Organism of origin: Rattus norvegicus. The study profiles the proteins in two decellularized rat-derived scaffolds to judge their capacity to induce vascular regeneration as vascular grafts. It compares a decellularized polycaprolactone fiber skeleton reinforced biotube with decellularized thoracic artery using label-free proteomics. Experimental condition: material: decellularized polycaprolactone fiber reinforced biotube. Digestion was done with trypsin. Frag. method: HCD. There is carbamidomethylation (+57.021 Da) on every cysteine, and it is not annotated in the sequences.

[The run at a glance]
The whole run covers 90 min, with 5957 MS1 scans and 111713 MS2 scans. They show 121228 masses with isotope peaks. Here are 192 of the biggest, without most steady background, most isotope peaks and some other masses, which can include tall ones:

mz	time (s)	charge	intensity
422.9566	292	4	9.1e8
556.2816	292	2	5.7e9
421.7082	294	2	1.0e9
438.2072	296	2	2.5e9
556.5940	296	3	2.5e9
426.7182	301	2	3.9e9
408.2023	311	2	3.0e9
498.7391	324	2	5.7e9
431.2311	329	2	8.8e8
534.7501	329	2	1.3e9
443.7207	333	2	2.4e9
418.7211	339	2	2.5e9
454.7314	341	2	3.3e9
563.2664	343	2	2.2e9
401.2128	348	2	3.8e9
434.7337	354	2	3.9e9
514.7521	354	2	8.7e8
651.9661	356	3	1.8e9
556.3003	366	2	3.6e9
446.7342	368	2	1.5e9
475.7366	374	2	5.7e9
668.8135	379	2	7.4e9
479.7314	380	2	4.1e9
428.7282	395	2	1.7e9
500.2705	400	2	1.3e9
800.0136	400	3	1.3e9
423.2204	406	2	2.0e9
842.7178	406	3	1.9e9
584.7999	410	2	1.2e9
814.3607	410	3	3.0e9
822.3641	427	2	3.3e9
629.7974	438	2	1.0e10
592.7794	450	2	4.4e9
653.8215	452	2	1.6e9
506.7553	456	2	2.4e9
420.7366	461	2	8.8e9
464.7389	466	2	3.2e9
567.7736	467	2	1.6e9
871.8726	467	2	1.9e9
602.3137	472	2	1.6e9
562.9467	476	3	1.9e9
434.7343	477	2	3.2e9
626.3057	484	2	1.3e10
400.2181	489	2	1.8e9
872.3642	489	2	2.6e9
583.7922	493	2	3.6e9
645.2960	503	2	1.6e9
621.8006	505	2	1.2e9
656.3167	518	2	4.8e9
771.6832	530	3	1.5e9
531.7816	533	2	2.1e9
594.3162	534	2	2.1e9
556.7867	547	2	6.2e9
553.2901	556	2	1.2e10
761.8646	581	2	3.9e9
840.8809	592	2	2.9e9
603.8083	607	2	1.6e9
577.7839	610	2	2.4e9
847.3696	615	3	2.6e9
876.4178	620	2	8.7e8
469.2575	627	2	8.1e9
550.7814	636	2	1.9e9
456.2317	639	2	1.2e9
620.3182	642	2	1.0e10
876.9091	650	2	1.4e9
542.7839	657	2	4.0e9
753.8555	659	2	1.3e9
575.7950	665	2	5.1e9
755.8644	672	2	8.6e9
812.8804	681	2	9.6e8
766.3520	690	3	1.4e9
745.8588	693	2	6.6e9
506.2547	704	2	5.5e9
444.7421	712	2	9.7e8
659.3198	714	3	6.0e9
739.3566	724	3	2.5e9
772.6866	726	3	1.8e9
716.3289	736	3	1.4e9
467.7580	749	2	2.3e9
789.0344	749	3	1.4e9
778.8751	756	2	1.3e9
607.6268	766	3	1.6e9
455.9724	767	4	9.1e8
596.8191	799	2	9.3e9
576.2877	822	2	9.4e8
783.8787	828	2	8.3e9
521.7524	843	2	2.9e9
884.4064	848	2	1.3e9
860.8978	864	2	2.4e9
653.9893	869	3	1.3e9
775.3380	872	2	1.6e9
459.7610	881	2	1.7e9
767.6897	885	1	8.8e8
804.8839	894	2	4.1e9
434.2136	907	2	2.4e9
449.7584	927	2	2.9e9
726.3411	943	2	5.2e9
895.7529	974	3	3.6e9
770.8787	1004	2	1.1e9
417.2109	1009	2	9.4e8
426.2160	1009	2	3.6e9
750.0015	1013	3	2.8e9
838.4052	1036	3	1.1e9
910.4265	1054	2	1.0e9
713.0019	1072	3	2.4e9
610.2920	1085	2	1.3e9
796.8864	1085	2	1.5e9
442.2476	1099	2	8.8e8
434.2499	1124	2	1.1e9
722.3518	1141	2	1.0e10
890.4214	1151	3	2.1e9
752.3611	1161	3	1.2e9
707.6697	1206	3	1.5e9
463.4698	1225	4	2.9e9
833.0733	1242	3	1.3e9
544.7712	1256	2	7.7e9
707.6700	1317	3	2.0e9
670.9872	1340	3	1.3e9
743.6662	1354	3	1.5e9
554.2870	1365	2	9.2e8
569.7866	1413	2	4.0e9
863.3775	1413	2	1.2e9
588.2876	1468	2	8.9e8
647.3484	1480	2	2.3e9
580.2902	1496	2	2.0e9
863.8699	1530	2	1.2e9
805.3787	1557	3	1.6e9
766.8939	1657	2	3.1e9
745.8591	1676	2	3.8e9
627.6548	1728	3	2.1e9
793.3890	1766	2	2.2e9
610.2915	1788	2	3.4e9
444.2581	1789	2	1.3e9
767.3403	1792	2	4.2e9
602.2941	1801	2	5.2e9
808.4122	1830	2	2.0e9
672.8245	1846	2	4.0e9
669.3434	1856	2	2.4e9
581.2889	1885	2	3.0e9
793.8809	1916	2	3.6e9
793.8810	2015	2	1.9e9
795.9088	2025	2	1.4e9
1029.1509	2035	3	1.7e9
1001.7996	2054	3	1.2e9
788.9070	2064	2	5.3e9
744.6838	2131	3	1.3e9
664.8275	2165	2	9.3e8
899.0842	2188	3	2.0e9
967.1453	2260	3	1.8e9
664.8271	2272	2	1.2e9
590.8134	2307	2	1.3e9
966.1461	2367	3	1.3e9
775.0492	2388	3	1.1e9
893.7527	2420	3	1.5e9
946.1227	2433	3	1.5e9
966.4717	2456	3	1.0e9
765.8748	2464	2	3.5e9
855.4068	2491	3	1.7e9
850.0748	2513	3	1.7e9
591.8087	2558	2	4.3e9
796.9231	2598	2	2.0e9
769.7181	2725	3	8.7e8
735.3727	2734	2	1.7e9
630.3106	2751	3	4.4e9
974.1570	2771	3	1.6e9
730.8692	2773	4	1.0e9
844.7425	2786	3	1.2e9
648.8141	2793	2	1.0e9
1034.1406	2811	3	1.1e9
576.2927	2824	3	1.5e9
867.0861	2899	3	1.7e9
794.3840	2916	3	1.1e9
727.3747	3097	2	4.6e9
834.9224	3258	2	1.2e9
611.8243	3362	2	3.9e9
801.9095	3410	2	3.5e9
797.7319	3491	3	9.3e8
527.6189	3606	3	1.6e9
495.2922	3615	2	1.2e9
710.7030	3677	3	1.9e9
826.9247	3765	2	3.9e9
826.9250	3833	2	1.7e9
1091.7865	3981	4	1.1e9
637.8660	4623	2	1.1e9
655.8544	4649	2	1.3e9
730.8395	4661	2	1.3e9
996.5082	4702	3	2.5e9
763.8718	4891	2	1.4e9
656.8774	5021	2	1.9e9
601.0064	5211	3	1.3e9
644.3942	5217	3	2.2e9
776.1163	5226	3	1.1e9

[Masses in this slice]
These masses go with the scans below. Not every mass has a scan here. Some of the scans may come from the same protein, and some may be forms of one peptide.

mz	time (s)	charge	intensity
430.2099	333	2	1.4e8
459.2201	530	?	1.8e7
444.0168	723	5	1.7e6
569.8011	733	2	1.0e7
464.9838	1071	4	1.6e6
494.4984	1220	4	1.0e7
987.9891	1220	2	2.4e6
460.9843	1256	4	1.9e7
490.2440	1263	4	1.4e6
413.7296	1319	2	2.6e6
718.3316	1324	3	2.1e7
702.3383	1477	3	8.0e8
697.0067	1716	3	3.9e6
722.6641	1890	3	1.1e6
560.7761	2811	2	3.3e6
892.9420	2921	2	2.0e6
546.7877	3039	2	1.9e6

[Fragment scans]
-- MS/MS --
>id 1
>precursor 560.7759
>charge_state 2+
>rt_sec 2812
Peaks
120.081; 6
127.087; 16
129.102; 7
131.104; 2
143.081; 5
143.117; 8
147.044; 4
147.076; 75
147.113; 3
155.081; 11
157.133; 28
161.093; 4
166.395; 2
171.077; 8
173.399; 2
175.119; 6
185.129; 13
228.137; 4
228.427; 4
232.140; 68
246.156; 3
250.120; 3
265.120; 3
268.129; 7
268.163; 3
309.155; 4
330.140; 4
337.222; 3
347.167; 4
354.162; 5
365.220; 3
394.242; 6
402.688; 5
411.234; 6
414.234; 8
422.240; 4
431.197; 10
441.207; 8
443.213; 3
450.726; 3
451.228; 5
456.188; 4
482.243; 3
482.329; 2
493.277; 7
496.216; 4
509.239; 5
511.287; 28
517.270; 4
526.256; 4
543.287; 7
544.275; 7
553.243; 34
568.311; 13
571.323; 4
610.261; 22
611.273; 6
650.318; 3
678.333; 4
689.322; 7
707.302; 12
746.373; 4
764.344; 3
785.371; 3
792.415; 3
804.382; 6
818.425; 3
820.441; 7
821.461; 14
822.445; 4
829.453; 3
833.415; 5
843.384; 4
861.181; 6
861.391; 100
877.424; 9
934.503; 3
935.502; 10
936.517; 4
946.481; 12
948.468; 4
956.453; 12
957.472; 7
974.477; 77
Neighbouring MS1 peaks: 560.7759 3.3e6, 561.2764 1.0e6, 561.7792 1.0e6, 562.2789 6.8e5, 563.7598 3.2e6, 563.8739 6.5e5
Possible identities:
#1 GPP[+15.9949]GPMGPPGLAG, strong
Annotation: 861.391 -> b(10); 974.477 -> b(11); 147.076 -> y(2); 553.243 -> b(6); 511.287 -> y(6); 157.133 -> int. LA-CO; 610.261 -> b(7); 127.087 -> a(2); 185.129 -> int. LA; 568.311 -> y(7); 946.481 -> a(11); 155.081 -> b(2); 171.077 -> int. P[+15.9949]G; 414.234 -> y(5); 268.129 -> b(3); 143.081 -> int. P[+15.9949]G-CO; 309.155 -> int. GPPG; 843.384 -> b(10)-H2O; 456.188 -> int. P[+15.9949]GPMG; 365.220 -> int. PPGL; 268.163 -> int. PGL; 250.120 -> b(3)-H2O

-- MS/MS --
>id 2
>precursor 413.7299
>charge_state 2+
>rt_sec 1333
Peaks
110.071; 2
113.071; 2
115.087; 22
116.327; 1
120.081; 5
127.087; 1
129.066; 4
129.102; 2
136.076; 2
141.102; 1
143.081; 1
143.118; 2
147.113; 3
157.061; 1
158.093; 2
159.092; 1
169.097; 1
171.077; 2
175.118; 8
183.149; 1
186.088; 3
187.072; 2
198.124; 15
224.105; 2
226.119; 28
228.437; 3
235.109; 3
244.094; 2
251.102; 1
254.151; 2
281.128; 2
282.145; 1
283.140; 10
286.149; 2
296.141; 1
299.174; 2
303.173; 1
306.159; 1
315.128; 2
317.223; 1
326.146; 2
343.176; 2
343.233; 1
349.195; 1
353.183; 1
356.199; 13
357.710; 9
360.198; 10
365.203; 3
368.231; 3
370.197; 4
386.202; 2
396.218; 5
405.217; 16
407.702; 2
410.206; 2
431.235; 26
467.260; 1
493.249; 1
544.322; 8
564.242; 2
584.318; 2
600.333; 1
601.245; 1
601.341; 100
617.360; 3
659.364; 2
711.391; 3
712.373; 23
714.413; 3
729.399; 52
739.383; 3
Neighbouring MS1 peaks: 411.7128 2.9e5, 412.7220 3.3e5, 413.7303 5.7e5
Possible identities:
#1 PQGIAGQR, weak
#2 PQGLAGQR, weak
I/L variants: identical fragment masses.
Annotation, taking the likeliest candidate: 601.341 -> y(6); 729.399 -> y(7); 226.119 -> b(2); 431.235 -> y(4); 712.373 -> y(7)-NH3; 405.217 -> prec-NH3^2; 198.124 -> a(2); 360.198 -> y(3); 283.140 -> b(3); 175.118 -> y(1); 544.322 -> y(5); 129.066 -> int. AG; 365.203 -> y(7)^2; 186.088 -> int. QG; 286.149 -> y(2)-NH3; 343.176 -> y(3)-NH3; 584.318 -> y(6)-NH3; 158.093 -> y(1)-NH3; 467.260 -> b(5); 303.173 -> y(2)

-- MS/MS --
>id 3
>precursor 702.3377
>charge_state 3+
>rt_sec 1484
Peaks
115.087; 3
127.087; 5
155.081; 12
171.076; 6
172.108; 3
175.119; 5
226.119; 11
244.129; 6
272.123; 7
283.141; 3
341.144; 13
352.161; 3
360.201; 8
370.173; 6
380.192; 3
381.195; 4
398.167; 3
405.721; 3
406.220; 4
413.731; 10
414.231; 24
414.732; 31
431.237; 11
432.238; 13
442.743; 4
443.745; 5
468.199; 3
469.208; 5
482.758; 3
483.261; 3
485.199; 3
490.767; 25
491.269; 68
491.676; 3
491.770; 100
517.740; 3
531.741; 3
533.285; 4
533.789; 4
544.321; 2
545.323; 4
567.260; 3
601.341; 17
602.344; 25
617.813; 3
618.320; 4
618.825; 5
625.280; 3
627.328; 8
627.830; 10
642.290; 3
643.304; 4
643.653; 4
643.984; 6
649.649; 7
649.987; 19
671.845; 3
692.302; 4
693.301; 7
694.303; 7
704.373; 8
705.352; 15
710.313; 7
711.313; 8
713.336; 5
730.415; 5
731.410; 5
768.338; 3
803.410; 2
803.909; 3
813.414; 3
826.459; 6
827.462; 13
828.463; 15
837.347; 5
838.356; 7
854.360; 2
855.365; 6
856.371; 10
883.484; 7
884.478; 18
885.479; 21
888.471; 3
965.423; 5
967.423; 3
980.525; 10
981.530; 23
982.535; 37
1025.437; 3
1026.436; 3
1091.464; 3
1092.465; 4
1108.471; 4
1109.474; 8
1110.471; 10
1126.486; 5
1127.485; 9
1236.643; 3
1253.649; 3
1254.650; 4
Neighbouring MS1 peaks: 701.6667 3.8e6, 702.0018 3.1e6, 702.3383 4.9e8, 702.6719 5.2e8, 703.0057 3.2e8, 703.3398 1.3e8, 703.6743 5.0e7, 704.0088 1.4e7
Possible identities:
#1 GSPGADGPAGSP[+15.9949]GTPGPQGIAGQR, weak
Annotation: 490.767 -> y(10)^2; 601.341 -> y(6); 431.237 -> y(4); 980.525 -> y(10); 413.731 -> y(8)^2; 360.201 -> y(3); 883.484 -> y(9); 710.313 -> b(9); 370.173 -> b(5); 826.459 -> y(8); 175.119 -> y(1); 692.302 -> b(9)-H2O; 485.199 -> b(6); 352.161 -> b(5)-H2O; 617.813 -> y(13)-NH3^2; 967.423 -> b(12); 544.321 -> y(5); 854.360 -> b(11)

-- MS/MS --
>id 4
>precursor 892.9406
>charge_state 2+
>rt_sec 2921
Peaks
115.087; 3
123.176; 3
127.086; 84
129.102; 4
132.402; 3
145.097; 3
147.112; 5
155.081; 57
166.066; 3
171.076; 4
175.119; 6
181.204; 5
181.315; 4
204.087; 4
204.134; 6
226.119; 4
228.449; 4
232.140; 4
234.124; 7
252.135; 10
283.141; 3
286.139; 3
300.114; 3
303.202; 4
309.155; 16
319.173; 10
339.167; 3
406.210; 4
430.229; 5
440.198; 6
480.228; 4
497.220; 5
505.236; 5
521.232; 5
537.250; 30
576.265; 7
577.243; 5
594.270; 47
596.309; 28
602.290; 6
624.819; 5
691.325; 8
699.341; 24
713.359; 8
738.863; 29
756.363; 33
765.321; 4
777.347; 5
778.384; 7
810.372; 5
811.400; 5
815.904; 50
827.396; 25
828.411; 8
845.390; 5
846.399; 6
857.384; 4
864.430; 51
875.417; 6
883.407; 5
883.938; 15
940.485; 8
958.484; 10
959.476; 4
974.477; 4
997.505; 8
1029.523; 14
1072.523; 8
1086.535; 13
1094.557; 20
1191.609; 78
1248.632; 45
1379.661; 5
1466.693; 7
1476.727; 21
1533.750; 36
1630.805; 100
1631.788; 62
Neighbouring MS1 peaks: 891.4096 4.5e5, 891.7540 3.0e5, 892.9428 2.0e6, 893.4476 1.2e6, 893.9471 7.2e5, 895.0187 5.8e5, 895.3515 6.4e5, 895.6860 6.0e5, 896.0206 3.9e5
Possible identities:
#1 GPPGPMGPPGLAGPPGESGR, very strong
Annotation: 1630.805 -> y(18); 127.086 -> a(2); 1191.609 -> y(13); 155.081 -> b(2); 864.430 -> y(19)^2; 815.904 -> y(18)^2; 594.270 -> b(7); 1248.632 -> y(14); 1533.750 -> y(17); 756.363 -> y(8); 537.250 -> b(6); 738.863 -> y(16)^2; 596.309 -> y(13)^2; 827.396 -> y(9); 699.341 -> y(7); 1476.727 -> y(16); 1094.557 -> y(12); 309.155 -> b(4); 883.938 -> prec-H2O^2; 1029.523 -> b(12); 1086.535 -> b(13); 319.173 -> y(3); 252.135 -> b(3); 958.484 -> b(11); 940.485 -> y(10); 997.505 -> y(11); 691.325 -> b(8); 234.124 -> b(3)-H2O; 1466.693 -> b(17); 576.265 -> b(7)-H2O; 175.119 -> y(1); 602.290 -> y(6); 440.198 -> int. PGPMG; 624.819 -> y(14)^2; 810.372 -> y(9)-NH3; 1379.661 -> y(15); 845.390 -> b(10); 505.236 -> y(5); 232.140 -> y(2); 226.119 -> int. AGP; 406.210 -> b(5); 480.228 -> int. PPGPM

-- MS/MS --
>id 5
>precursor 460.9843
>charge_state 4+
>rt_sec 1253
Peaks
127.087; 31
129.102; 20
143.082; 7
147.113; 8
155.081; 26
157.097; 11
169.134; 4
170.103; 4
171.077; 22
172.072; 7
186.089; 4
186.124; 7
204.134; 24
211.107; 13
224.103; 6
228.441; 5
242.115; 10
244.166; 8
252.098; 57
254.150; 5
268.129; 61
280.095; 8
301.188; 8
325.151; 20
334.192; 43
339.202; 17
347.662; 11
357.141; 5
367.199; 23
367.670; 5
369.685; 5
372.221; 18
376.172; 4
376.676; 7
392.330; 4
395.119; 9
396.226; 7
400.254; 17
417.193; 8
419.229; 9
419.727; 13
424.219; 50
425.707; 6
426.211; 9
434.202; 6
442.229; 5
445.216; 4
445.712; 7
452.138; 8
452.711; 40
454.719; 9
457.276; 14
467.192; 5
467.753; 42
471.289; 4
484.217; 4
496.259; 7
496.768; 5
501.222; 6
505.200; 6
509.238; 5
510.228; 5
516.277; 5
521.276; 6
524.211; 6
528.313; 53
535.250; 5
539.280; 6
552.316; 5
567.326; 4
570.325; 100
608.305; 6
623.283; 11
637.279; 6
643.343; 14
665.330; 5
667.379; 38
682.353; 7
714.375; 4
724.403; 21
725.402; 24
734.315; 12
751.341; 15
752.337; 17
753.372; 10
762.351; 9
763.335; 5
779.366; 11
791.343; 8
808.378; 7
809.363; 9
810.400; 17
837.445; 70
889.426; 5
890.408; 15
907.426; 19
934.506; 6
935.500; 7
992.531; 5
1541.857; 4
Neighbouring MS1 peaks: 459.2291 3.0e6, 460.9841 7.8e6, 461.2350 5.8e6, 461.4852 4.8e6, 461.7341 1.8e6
Possible identities:
#1 VGPP[+15.9949]GPSGNAGPP[+15.9949]GPP[+15.9949]GPVGK, moderate
Annotation: 570.325 -> y(6); 837.445 -> y(9); 268.129 -> int. GPP[+15.9949]; 424.219 -> b(5); 334.192 -> y(7)^2; 467.753 -> y(10)^2; 667.379 -> y(7); 127.087 -> int. GP-CO; 155.081 -> int. GP; 204.134 -> y(2); 367.199 -> b(4); 171.077 -> int. P[+15.9949]G; 724.403 -> y(8); 129.102 -> a(2); 325.151 -> int. GPP[+15.9949]G; 907.426 -> b(11); 339.202 -> a(4); 400.254 -> y(4); 890.408 -> b(11)-NH3; 457.276 -> y(5); 211.107 -> int. PP[+15.9949]; 779.366 -> b(9); 157.097 -> b(2); 242.115 -> int. GPS; 762.351 -> b(9)-NH3; 419.229 -> y(9)^2; 147.113 -> y(1); 496.259 -> y(11)^2; 396.226 -> a(5); 143.082 -> int. P[+15.9949]G-CO; 186.124 -> y(2)-H2O; 172.072 -> int. GN; 224.103 -> int. GPS-H2O; 934.506 -> y(10); 521.276 -> b(6); 608.305 -> b(7); 535.250 -> int. PP[+15.9949]GPP[+15.9949]G; 889.426 -> b(11)-H2O; 509.238 -> int. PP[+15.9949]GPSG; 254.150 -> b(3); 665.330 -> b(8); 484.217 -> int. PSGNAG; 186.089 -> int. NA

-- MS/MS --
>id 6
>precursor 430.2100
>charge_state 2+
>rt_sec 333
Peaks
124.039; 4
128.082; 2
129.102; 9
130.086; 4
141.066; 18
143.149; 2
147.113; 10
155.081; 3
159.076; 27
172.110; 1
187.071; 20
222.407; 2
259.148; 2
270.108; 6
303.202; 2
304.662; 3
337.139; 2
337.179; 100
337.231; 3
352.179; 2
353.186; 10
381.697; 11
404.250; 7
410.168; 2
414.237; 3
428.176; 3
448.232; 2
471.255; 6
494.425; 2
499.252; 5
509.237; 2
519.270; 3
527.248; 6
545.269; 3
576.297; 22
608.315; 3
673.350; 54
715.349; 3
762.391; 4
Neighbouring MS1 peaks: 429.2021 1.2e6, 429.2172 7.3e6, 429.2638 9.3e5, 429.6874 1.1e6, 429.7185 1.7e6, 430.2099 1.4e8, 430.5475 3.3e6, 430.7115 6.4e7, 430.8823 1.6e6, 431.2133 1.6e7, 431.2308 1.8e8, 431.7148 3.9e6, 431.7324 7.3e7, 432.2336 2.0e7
Possible identities:
#1 GEPGDTGVK, very strong
Annotation: 337.179 -> y(7)^2; 673.350 -> y(7); 159.076 -> a(2); 576.297 -> y(6); 187.071 -> b(2); 147.113 -> y(1); 129.102 -> y(1)-H2O; 404.250 -> y(4); 527.248 -> int. PGDTGV; 270.108 -> int. PGD; 130.086 -> y(1)-NH3; 155.081 -> int. PG; 428.176 -> int. PGDTG; 303.202 -> y(3)

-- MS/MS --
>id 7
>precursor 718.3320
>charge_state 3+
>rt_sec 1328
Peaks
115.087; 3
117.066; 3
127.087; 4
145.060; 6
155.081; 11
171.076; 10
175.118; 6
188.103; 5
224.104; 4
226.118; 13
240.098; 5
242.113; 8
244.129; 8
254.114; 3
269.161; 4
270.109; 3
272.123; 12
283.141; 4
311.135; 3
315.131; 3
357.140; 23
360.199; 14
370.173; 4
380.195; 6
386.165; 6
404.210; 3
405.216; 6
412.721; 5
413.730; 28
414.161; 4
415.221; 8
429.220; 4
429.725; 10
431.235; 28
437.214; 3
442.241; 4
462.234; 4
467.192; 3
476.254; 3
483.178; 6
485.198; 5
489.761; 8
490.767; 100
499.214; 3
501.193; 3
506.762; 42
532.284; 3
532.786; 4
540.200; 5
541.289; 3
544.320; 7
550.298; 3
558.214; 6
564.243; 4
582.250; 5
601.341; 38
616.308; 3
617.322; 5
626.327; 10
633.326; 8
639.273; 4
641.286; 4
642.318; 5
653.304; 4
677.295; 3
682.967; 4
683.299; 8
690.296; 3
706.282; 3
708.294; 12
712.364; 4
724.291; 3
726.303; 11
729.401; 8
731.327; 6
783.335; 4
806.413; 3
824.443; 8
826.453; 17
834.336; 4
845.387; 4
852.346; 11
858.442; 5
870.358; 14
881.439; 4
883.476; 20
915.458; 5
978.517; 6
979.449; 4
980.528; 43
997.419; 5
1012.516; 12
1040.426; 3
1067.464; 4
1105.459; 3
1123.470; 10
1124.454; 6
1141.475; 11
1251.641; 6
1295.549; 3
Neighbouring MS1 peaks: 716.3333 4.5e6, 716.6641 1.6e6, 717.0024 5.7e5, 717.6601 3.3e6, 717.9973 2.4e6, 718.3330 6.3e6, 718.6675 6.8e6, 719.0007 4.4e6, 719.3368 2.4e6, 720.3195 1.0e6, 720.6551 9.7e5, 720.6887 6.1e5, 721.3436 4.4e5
Possible identities: no confident match

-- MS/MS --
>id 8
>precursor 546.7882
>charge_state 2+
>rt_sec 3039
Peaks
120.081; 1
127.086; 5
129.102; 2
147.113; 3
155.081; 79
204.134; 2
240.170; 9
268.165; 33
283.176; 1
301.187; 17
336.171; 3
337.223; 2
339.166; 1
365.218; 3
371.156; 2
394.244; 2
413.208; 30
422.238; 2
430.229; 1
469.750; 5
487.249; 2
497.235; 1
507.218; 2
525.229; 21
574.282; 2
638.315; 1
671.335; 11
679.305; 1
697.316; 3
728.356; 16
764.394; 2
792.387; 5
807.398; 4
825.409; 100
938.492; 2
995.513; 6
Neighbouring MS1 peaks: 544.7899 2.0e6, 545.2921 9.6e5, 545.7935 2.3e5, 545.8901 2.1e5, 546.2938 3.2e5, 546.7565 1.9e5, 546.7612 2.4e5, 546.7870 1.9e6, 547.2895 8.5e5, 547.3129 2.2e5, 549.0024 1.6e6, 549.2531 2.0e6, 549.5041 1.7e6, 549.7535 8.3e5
Possible identities:
#1 PGLPGPSGEPGK, very strong
Annotation: 825.409 -> y(9); 155.081 -> b(2); 268.165 -> b(3); 413.208 -> y(9)^2; 525.229 -> int. PGPSGE; 301.187 -> y(3); 728.356 -> y(8); 671.335 -> y(7); 240.170 -> a(3); 995.513 -> y(11); 792.387 -> b(9); 127.086 -> a(2); 469.750 -> y(10)^2; 807.398 -> y(9)-H2O; 336.171 -> y(7)^2; 147.113 -> y(1); 365.218 -> b(4); 938.492 -> y(10); 129.102 -> y(1)-H2O; 204.134 -> y(2); 487.249 -> y(5); 764.394 -> a(9); 394.244 -> a(5); 337.223 -> a(4); 371.156 -> int. PSGE; 422.238 -> b(5); 574.282 -> y(6); 283.176 -> y(3)-H2O; 339.166 -> int. PGPS; 430.229 -> y(4)

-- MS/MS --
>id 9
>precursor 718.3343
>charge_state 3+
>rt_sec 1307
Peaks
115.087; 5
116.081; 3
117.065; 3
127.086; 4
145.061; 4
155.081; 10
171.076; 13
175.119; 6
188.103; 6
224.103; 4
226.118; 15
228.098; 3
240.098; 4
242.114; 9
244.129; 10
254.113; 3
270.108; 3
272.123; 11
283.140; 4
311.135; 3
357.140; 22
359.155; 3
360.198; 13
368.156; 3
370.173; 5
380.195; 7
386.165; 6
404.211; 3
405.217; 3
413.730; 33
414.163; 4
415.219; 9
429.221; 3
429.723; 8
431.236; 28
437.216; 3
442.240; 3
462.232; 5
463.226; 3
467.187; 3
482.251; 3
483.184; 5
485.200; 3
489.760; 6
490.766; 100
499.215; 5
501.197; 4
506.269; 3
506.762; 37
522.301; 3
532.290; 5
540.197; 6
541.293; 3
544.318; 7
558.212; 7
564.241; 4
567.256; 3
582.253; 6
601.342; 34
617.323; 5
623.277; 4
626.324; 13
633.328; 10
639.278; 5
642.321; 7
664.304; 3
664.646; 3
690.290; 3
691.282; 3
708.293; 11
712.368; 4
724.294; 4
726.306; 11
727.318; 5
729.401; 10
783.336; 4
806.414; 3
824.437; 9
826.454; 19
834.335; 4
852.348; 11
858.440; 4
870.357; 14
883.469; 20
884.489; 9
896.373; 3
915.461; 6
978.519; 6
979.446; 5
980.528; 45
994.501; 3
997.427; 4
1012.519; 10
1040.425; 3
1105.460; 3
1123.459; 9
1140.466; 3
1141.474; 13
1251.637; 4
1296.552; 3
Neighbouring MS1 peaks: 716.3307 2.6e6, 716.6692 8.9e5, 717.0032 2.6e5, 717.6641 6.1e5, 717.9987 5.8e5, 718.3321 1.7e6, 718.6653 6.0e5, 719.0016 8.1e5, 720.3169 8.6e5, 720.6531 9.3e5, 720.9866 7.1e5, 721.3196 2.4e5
Possible identities: no reliable match

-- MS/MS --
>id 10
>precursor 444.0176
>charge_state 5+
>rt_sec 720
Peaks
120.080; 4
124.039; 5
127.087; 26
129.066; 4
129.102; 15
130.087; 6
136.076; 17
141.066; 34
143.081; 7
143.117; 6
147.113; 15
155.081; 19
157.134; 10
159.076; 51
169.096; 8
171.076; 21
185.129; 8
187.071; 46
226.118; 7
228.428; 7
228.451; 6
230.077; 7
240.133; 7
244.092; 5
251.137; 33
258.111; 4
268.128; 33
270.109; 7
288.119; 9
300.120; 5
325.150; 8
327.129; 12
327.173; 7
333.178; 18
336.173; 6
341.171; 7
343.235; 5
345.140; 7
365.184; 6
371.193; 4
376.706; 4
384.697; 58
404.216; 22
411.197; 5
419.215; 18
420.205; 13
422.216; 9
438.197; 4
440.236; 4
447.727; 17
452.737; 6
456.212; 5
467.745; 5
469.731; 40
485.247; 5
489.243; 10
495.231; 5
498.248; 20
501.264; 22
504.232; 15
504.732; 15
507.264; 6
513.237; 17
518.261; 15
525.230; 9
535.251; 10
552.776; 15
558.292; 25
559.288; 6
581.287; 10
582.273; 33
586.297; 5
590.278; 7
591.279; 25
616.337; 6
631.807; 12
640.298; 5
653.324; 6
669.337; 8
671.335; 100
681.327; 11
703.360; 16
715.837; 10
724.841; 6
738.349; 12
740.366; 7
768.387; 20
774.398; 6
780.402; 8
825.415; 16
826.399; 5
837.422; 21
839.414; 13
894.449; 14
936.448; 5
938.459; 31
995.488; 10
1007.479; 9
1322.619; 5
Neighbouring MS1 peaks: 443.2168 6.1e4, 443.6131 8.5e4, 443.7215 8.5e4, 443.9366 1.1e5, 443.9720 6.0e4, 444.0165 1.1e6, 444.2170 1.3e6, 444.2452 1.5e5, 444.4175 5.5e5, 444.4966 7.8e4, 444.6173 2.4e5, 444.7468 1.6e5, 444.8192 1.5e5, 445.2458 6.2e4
Possible identities:
#1 GETGPAGRP[+15.9949]GEVGPP[+15.9949]GPP[+15.9949]GPAGEK, weak
#2 GETGP[+15.9949]AGRPGEVGPP[+15.9949]GPP[+15.9949]GPAGEK, very weak
Positional isomers that this scan does not fully resolve.
Annotation, taking the likeliest candidate: 671.335 -> y(7); 384.697 -> y(8)^2; 159.076 -> a(2); 187.071 -> b(2); 469.731 -> y(10)^2; 582.273 -> b(13)-H2O^2; 251.137 -> y(5)^2; 268.128 -> int. GPP[+15.9949]; 938.459 -> y(10); 127.087 -> int. GP-CO; 558.292 -> y(6); 591.279 -> b(13)^2; 404.216 -> y(4); 501.264 -> y(5); 171.076 -> int. P[+15.9949]G; 768.387 -> y(8); 155.081 -> int. GP; 333.178 -> y(3); 513.237 -> b(6); 825.415 -> y(9); 147.113 -> y(1); 518.261 -> y(11)^2; 504.732 -> b(11)-NH3^2; 504.232 -> b(11)-H2O^2; 129.102 -> y(1)-H2O; 420.205 -> b(9)^2; 839.414 -> b(9); 327.129 -> b(4)-H2O; 715.837 -> b(16)-H2O^2; 535.251 -> int. PP[+15.9949]GPP[+15.9949]G; 288.119 -> b(3); 525.230 -> int. P[+15.9949]GPAGE; 169.096 -> int. PA; 325.150 -> int. GPP[+15.9949]G; 226.118 -> int. GPA; 327.173 -> y(7)-H2O^2; 143.081 -> int. P[+15.9949]G-CO; 345.140 -> b(4); 270.109 -> b(3)-H2O; 336.173 -> y(7)^2; 653.324 -> y(7)-H2O; 724.841 -> b(16)^2; 365.184 -> int. PP[+15.9949]GP; 130.087 -> y(1)-NH3; 411.197 -> b(9)-H2O^2; 936.448 -> y(20)^2; 300.120 -> int. P[+15.9949]GE; 456.212 -> int. P[+15.9949]GEVG; 129.066 -> int. AG; 438.197 -> int. P[+15.9949]GPP[+15.9949]G; 258.111 -> int. AGE

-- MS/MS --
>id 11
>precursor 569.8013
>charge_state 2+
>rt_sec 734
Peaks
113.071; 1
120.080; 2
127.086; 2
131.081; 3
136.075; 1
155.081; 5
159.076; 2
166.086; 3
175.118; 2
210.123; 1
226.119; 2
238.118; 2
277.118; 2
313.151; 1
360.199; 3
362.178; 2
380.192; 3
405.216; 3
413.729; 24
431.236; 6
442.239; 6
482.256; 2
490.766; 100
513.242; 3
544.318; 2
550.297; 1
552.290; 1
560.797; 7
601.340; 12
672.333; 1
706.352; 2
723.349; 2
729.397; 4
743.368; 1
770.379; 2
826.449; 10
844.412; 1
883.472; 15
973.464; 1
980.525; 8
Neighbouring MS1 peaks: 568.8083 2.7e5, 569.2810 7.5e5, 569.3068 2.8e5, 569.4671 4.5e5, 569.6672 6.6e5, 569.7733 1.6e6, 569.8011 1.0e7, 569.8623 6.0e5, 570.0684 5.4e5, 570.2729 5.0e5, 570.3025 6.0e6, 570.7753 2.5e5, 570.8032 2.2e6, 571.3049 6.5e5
Possible identities:
#1 GTPGPQGIAGQR, very strong
Annotation: 490.766 -> y(10)^2; 413.729 -> y(8)^2; 883.472 -> y(9); 601.340 -> y(6); 826.449 -> y(8); 980.525 -> y(10); 560.797 -> prec-H2O^2; 431.236 -> y(4); 442.239 -> y(9)^2; 155.081 -> int. PG; 729.397 -> y(7); 380.192 -> int. PGPQ; 131.081 -> a(2); 360.199 -> y(3); 405.216 -> y(8)-NH3^2; 482.256 -> y(10)-NH3^2; 175.118 -> y(1); 238.118 -> b(3)-H2O; 159.076 -> b(2); 226.119 -> int. PQ; 127.086 -> int. PG-CO; 544.318 -> y(5); 550.297 -> int. PGPQGI; 313.151 -> b(4)

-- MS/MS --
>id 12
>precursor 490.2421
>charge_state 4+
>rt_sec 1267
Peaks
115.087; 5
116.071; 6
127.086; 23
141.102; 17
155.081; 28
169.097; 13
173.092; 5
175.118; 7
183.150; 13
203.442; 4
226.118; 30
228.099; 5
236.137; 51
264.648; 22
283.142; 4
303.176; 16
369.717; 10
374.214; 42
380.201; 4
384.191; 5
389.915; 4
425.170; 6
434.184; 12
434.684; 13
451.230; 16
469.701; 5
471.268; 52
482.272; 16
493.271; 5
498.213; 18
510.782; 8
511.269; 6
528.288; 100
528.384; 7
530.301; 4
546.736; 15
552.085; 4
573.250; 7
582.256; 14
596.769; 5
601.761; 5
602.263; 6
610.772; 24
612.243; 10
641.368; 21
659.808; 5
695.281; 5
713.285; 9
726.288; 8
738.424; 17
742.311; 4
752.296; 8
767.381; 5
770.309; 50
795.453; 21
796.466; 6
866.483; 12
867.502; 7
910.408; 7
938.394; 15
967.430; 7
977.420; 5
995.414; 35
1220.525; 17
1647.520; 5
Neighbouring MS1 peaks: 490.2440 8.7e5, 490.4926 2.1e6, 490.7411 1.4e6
Possible identities:
#1 N[-17.0265]GDRGETGPAGPAGPIGPAGAR, moderate
Annotation: 528.288 -> y(6); 471.268 -> y(5); 236.137 -> y(5)^2; 770.309 -> b(8); 374.214 -> y(4); 995.414 -> b(11); 226.118 -> int. GPA; 155.081 -> int. GP; 610.772 -> b(14)^2; 127.086 -> int. GP-CO; 264.648 -> y(6)^2; 641.368 -> y(7); 795.453 -> y(9); 498.213 -> b(11)^2; 738.424 -> y(8); 141.102 -> int. PA-CO; 1220.525 -> b(14); 303.176 -> y(3); 451.230 -> int. PAGPAG; 482.272 -> y(11)^2; 546.736 -> b(12)^2; 938.394 -> b(10); 582.256 -> b(13)^2; 169.097 -> int. PA; 434.684 -> b(9)^2+i; 434.184 -> b(9)^2; 866.483 -> y(10); 369.717 -> y(8)^2; 612.243 -> b(6); 713.285 -> b(7); 752.296 -> b(8)-H2O; 510.782 -> y(12)^2; 175.118 -> y(1); 573.250 -> b(13)-H2O^2; 602.263 -> b(14)-NH3^2; 511.269 -> y(6)-NH3; 601.761 -> b(14)-H2O^2; 977.420 -> b(11)-H2O; 469.701 -> b(10)^2; 695.281 -> b(7)-H2O; 742.311 -> a(8); 283.142 -> int. GPAG

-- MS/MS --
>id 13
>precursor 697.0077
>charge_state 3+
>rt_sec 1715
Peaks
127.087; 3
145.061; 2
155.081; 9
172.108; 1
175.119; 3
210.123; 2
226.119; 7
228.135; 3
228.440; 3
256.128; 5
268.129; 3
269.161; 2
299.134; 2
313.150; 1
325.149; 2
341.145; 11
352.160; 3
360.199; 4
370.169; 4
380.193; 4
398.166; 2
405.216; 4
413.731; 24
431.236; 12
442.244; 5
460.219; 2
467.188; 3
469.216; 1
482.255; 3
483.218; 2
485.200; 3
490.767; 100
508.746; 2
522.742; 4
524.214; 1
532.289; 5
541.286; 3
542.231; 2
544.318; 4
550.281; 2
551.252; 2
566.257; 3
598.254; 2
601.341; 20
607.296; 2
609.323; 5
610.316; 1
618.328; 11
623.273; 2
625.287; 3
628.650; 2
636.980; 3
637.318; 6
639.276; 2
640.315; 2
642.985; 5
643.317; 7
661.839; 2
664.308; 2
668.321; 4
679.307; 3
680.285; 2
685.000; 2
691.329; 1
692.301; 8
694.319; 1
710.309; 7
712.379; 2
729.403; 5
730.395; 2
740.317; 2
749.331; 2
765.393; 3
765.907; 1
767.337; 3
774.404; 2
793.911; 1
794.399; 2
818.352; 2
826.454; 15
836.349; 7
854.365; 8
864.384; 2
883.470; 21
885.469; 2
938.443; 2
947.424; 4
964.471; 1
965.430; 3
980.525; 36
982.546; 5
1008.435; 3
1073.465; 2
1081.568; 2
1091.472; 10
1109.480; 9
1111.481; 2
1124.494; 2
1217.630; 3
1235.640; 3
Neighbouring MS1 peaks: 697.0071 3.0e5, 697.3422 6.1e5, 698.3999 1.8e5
Relative to scan 11, the neutral mass is about 950.41 Da heavier. Shared peaks include scan 11's y(6), y(7), y(8), y(8)^2, y(9), y(9)^2, y(10) and y(10)^2. Shifted by that mass: that scan's b(2) to 1109.480 (b(14) here).
Possible identities:
#1 GSPGADGPAGSPGTPGPQGIAGQR, very strong
Annotation: 490.767 -> y(10)^2; 980.525 -> y(10); 413.731 -> y(8)^2; 883.470 -> y(9); 601.341 -> y(6); 826.454 -> y(8); 431.236 -> y(4); 618.328 -> y(13)^2; 341.145 -> int. PGAD; 1091.472 -> b(14)-H2O; 1109.480 -> b(14); 155.081 -> int. PG; 854.365 -> b(11); 692.301 -> b(9)-H2O; 710.309 -> b(9); 226.119 -> int. PQ; 836.349 -> b(11)-H2O; 609.323 -> y(13)-H2O^2; 256.128 -> int. PGT; 729.403 -> y(7); 442.244 -> y(9)^2; 532.289 -> y(11)-H2O^2; 370.169 -> b(5); 360.199 -> y(3); 544.318 -> y(5); 405.216 -> y(8)-NH3^2; 380.193 -> int. PGPQ; 1217.630 -> y(13)-H2O; 1235.640 -> y(13); 765.393 -> y(17)-H2O^2; 127.087 -> int. PG-CO; 467.188 -> b(6)-H2O; 541.286 -> y(11)^2; 175.119 -> y(1); 352.160 -> b(5)-H2O; 482.255 -> y(10)-NH3^2; 485.200 -> b(6); 1008.435 -> b(13); 767.337 -> b(10); 712.379 -> y(7)-NH3; 774.404 -> y(17)^2; 299.134 -> b(4); 398.166 -> int. PGADG; 794.399 -> y(18)-NH3^2; 145.061 -> b(2); 661.839 -> y(14)^2; 749.331 -> b(10)-H2O; 639.276 -> b(8); 542.231 -> b(7); 1081.568 -> y(11); 691.329 -> prec-NH3^3; 524.214 -> b(7)-H2O; 793.911 -> y(18)-H2O^2; 964.471 -> y(22)-NH3^2; 313.150 -> int. SPGA

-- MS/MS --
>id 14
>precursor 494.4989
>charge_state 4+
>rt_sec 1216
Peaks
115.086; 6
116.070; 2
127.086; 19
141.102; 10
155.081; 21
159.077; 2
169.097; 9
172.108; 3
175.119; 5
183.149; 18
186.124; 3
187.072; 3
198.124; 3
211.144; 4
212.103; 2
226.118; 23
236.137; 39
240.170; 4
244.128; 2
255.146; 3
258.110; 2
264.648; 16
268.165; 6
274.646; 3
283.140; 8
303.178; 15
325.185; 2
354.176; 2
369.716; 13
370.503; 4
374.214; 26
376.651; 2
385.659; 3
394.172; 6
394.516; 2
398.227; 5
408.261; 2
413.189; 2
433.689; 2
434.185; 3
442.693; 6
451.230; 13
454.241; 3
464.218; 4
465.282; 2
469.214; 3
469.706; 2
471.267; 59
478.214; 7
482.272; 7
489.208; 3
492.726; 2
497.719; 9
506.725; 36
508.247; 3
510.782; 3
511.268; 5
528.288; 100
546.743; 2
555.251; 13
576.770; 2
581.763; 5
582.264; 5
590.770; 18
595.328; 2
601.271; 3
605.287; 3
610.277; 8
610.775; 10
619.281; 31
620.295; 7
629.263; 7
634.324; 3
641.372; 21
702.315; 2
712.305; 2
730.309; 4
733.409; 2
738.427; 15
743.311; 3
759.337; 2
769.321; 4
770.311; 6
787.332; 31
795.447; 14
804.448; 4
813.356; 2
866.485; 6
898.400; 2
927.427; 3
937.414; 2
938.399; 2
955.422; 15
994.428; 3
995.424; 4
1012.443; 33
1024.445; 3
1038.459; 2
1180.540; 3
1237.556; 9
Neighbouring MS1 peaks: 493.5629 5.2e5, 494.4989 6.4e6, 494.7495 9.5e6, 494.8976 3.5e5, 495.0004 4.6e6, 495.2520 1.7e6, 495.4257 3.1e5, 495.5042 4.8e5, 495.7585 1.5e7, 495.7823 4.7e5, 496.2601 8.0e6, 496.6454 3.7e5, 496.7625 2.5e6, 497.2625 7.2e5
Possible identities:
#1 NGDRGETGPAGPAGPIGPAGAR, very strong
Annotation: 528.288 -> y(6); 471.267 -> y(5); 236.137 -> y(5)^2; 506.725 -> b(11)^2; 1012.443 -> b(11); 787.332 -> b(8); 619.281 -> b(14)^2; 374.214 -> y(4); 226.118 -> int. GPA; 155.081 -> int. GP; 641.372 -> y(7); 127.086 -> int. GP-CO; 183.149 -> int. PI-CO; 590.770 -> b(13)^2; 264.648 -> y(6)^2; 303.178 -> y(3); 955.422 -> b(10); 738.427 -> y(8); 795.447 -> y(9); 555.251 -> b(12)^2; 369.716 -> y(8)^2; 451.230 -> int. PAGPAG; 610.775 -> b(14)-H2O^2+i; 141.102 -> int. PA-CO; 497.719 -> b(11)-H2O^2; 169.097 -> int. PA; 1237.556 -> b(14); 610.277 -> b(14)-H2O^2; 283.140 -> int. GPAG; 629.263 -> b(6); 482.272 -> y(11)^2; 478.214 -> b(10)^2; 866.485 -> y(10); 442.693 -> b(9)^2; 770.311 -> b(8)-NH3; 394.172 -> b(8)^2; 268.165 -> int. GPI; 175.119 -> y(1); 398.227 -> y(9)^2; 582.264 -> b(13)-H2O^2+i; 581.763 -> b(13)-H2O^2; 769.321 -> b(8)-H2O; 730.309 -> b(7); 995.424 -> b(11)-NH3; 211.144 -> int. PI; 927.427 -> a(10); 510.782 -> y(12)^2; 187.072 -> int. GE; 994.428 -> b(11)-H2O; 1180.540 -> b(13); 469.214 -> b(10)-H2O^2; 385.659 -> b(8)-NH3^2; 454.241 -> y(5)-NH3; 601.271 -> a(6); 434.185 -> b(9)-NH3^2; 546.743 -> b(12)-NH3^2; 469.706 -> b(10)-NH3^2; 159.077 -> int. TG; 712.305 -> b(7)-H2O; 702.315 -> a(7); 759.337 -> a(8); 937.414 -> b(10)-H2O; 433.689 -> b(9)-H2O^2; 325.185 -> int. GPIG; 938.399 -> b(10)-NH3

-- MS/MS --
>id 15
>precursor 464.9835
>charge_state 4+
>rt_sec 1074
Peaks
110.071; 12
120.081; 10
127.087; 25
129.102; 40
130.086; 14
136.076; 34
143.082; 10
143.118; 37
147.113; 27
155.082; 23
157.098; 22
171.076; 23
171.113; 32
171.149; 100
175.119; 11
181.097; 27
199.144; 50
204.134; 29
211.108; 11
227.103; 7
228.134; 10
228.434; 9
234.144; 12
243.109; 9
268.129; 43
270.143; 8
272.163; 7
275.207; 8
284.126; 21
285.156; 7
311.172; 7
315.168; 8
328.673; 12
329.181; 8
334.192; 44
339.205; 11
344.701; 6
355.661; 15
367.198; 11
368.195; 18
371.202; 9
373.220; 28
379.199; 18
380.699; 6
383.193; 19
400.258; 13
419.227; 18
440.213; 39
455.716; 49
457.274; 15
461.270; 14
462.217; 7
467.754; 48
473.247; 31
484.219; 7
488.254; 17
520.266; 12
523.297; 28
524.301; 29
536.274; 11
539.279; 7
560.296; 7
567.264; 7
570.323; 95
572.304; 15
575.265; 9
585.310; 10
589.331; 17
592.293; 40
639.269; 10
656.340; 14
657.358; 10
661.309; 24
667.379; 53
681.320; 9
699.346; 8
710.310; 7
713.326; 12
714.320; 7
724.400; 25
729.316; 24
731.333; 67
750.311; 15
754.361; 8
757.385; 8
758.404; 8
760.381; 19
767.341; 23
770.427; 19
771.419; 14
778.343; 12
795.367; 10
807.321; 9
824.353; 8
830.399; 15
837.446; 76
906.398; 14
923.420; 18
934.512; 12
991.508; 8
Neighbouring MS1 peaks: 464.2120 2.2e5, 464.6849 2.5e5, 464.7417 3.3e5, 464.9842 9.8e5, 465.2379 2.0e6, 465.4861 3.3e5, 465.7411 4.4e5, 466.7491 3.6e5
Possible identities:
#1 VGP[+15.9949]P[+15.9949]GPSGNAGPP[+15.9949]GPP[+15.9949]GPVGK, weak
#2 VGPP[+15.9949]GP[+15.9949]SGNAGPP[+15.9949]GPP[+15.9949]GPVGK, very weak
Positional isomers that this scan does not fully resolve.
Annotation, taking the likeliest candidate: 570.323 -> y(6); 837.446 -> y(9); 667.379 -> y(7); 467.754 -> y(10)^2; 334.192 -> y(7)^2; 268.129 -> int. P[+15.9949]GP; 129.102 -> a(2); 440.213 -> b(5); 204.134 -> y(2); 147.113 -> y(1); 724.400 -> y(8); 157.098 -> b(2); 284.126 -> int. GP[+15.9949]P[+15.9949]; 383.193 -> b(4); 419.227 -> y(9)^2; 923.420 -> b(11); 457.274 -> y(5); 906.398 -> b(11)-NH3; 130.086 -> y(1)-NH3; 400.258 -> y(4); 778.343 -> b(9)-NH3; 367.198 -> int. P[+15.9949]GPV; 795.367 -> b(9); 243.109 -> int. GNA; 681.320 -> b(8); 991.508 -> y(11); 270.143 -> b(3); 311.172 -> int. GPVG

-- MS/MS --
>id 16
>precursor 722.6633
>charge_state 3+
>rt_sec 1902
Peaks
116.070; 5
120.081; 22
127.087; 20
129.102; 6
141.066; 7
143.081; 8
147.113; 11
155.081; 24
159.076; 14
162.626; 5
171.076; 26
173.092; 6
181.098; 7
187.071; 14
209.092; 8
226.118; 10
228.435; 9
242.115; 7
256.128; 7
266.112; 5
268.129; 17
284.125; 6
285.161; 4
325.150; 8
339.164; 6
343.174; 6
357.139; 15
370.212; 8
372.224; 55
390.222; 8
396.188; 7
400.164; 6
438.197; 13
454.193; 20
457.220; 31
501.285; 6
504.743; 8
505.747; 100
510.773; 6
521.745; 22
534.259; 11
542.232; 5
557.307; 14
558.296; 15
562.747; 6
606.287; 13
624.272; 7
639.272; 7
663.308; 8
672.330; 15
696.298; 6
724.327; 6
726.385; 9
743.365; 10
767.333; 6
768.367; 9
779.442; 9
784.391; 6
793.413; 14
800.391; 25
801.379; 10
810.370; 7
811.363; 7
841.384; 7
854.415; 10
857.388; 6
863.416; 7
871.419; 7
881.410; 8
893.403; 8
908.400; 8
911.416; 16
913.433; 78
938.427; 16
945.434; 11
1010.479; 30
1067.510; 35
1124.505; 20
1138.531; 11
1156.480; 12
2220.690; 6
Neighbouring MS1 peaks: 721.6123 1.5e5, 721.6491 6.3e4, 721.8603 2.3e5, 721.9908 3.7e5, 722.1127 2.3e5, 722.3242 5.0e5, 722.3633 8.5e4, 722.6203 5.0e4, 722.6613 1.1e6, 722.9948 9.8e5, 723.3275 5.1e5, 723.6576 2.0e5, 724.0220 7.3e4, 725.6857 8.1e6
Possible identities:
#1 GEP[+15.9949]GP[+15.9949]P[+15.9949]GP[+15.9949]AGFAGPP[+15.9949]GADGQPGAK, weak
Annotation: 505.747 -> y(11)^2; 913.433 -> y(10); 372.224 -> y(4); 1067.510 -> y(12); 457.220 -> y(10)^2; 1010.479 -> y(11); 171.076 -> int. P[+15.9949]G; 800.391 -> y(9); 155.081 -> int. GP; 120.081 -> F immonium; 127.087 -> int. GP-CO; 454.193 -> int. P[+15.9949]GP[+15.9949]P[+15.9949]G; 268.129 -> int. GPP[+15.9949]; 672.330 -> y(7); 357.139 -> b(4); 187.071 -> b(2); 159.076 -> a(2); 557.307 -> y(6); 1156.480 -> b(13); 534.259 -> y(12)^2; 1138.531 -> y(13); 147.113 -> y(1); 743.365 -> y(8); 226.118 -> int. QP; 325.150 -> int. GPP[+15.9949]G; 143.081 -> int. P[+15.9949]G-CO; 663.308 -> y(15)-NH3^2; 242.115 -> int. GP[+15.9949]A; 129.102 -> y(1)-H2O; 284.125 -> int. P[+15.9949]GP[+15.9949]; 339.164 -> int. AGPP[+15.9949]

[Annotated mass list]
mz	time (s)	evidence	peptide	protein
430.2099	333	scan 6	GEPGDTGVK	Col1a1
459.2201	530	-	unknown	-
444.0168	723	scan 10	GETGPAGRP[+15.9949]GEVGPP[+15.9949]GPP[+15.9949]GPAGEK (only a guess)	Col1a1, if the peptide is right
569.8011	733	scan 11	GTPGPQGIAGQR	Col1a1
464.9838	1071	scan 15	VGP[+15.9949]P[+15.9949]GPSGNAGPP[+15.9949]GPP[+15.9949]GPVGK (uncertain)	Col1a1, if the peptide is right
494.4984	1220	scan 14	NGDRGETGPAGPAGPIGPAGAR	Col1a1
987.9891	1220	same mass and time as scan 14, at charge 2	NGDRGETGPAGPAGPIGPAGAR	Col1a1
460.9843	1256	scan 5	VGPP[+15.9949]GPSGNAGPP[+15.9949]GPP[+15.9949]GPVGK (uncertain)	Col1a1, if the peptide is right
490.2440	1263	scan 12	N[-17.0265]GDRGETGPAGPAGPIGPAGAR (uncertain)	Col1a1, if the peptide is right
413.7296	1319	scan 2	PQGIAGQR (I or L uncertain)	Col1a1 (or a close relative)
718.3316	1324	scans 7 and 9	unknown	-
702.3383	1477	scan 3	GSPGADGPAGSP[+15.9949]GTPGPQGIAGQR (only a guess)	Col1a1, if the peptide is right
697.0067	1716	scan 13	GSPGADGPAGSPGTPGPQGIAGQR	Col1a1
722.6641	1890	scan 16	GEP[+15.9949]GP[+15.9949]P[+15.9949]GP[+15.9949]AGFAGPP[+15.9949]GADGQPGAK (only a guess)	Col1a1, if the peptide is right
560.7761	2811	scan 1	GPP[+15.9949]GPMGPPGLAG	Col1a1
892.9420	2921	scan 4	GPPGPMGPPGLAGPPGESGR	Col1a1
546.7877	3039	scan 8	PGLPGPSGEPGK	Col1a1 (or a close relative)

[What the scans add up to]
- Scans 1, 2, 4, 6, 8, 11, 13 and 14: 8 peptides of Collagen alpha-1(I) chain (Col1a1, P02454). These scans cover residues 816-824, 924-947, 962-973, 984-1003 and 1052-1073 of its 1453 residues. 2 of the peptides could also come from a close relative. Scans 3, 5, 10, 12, 15 and 16 may belong here too.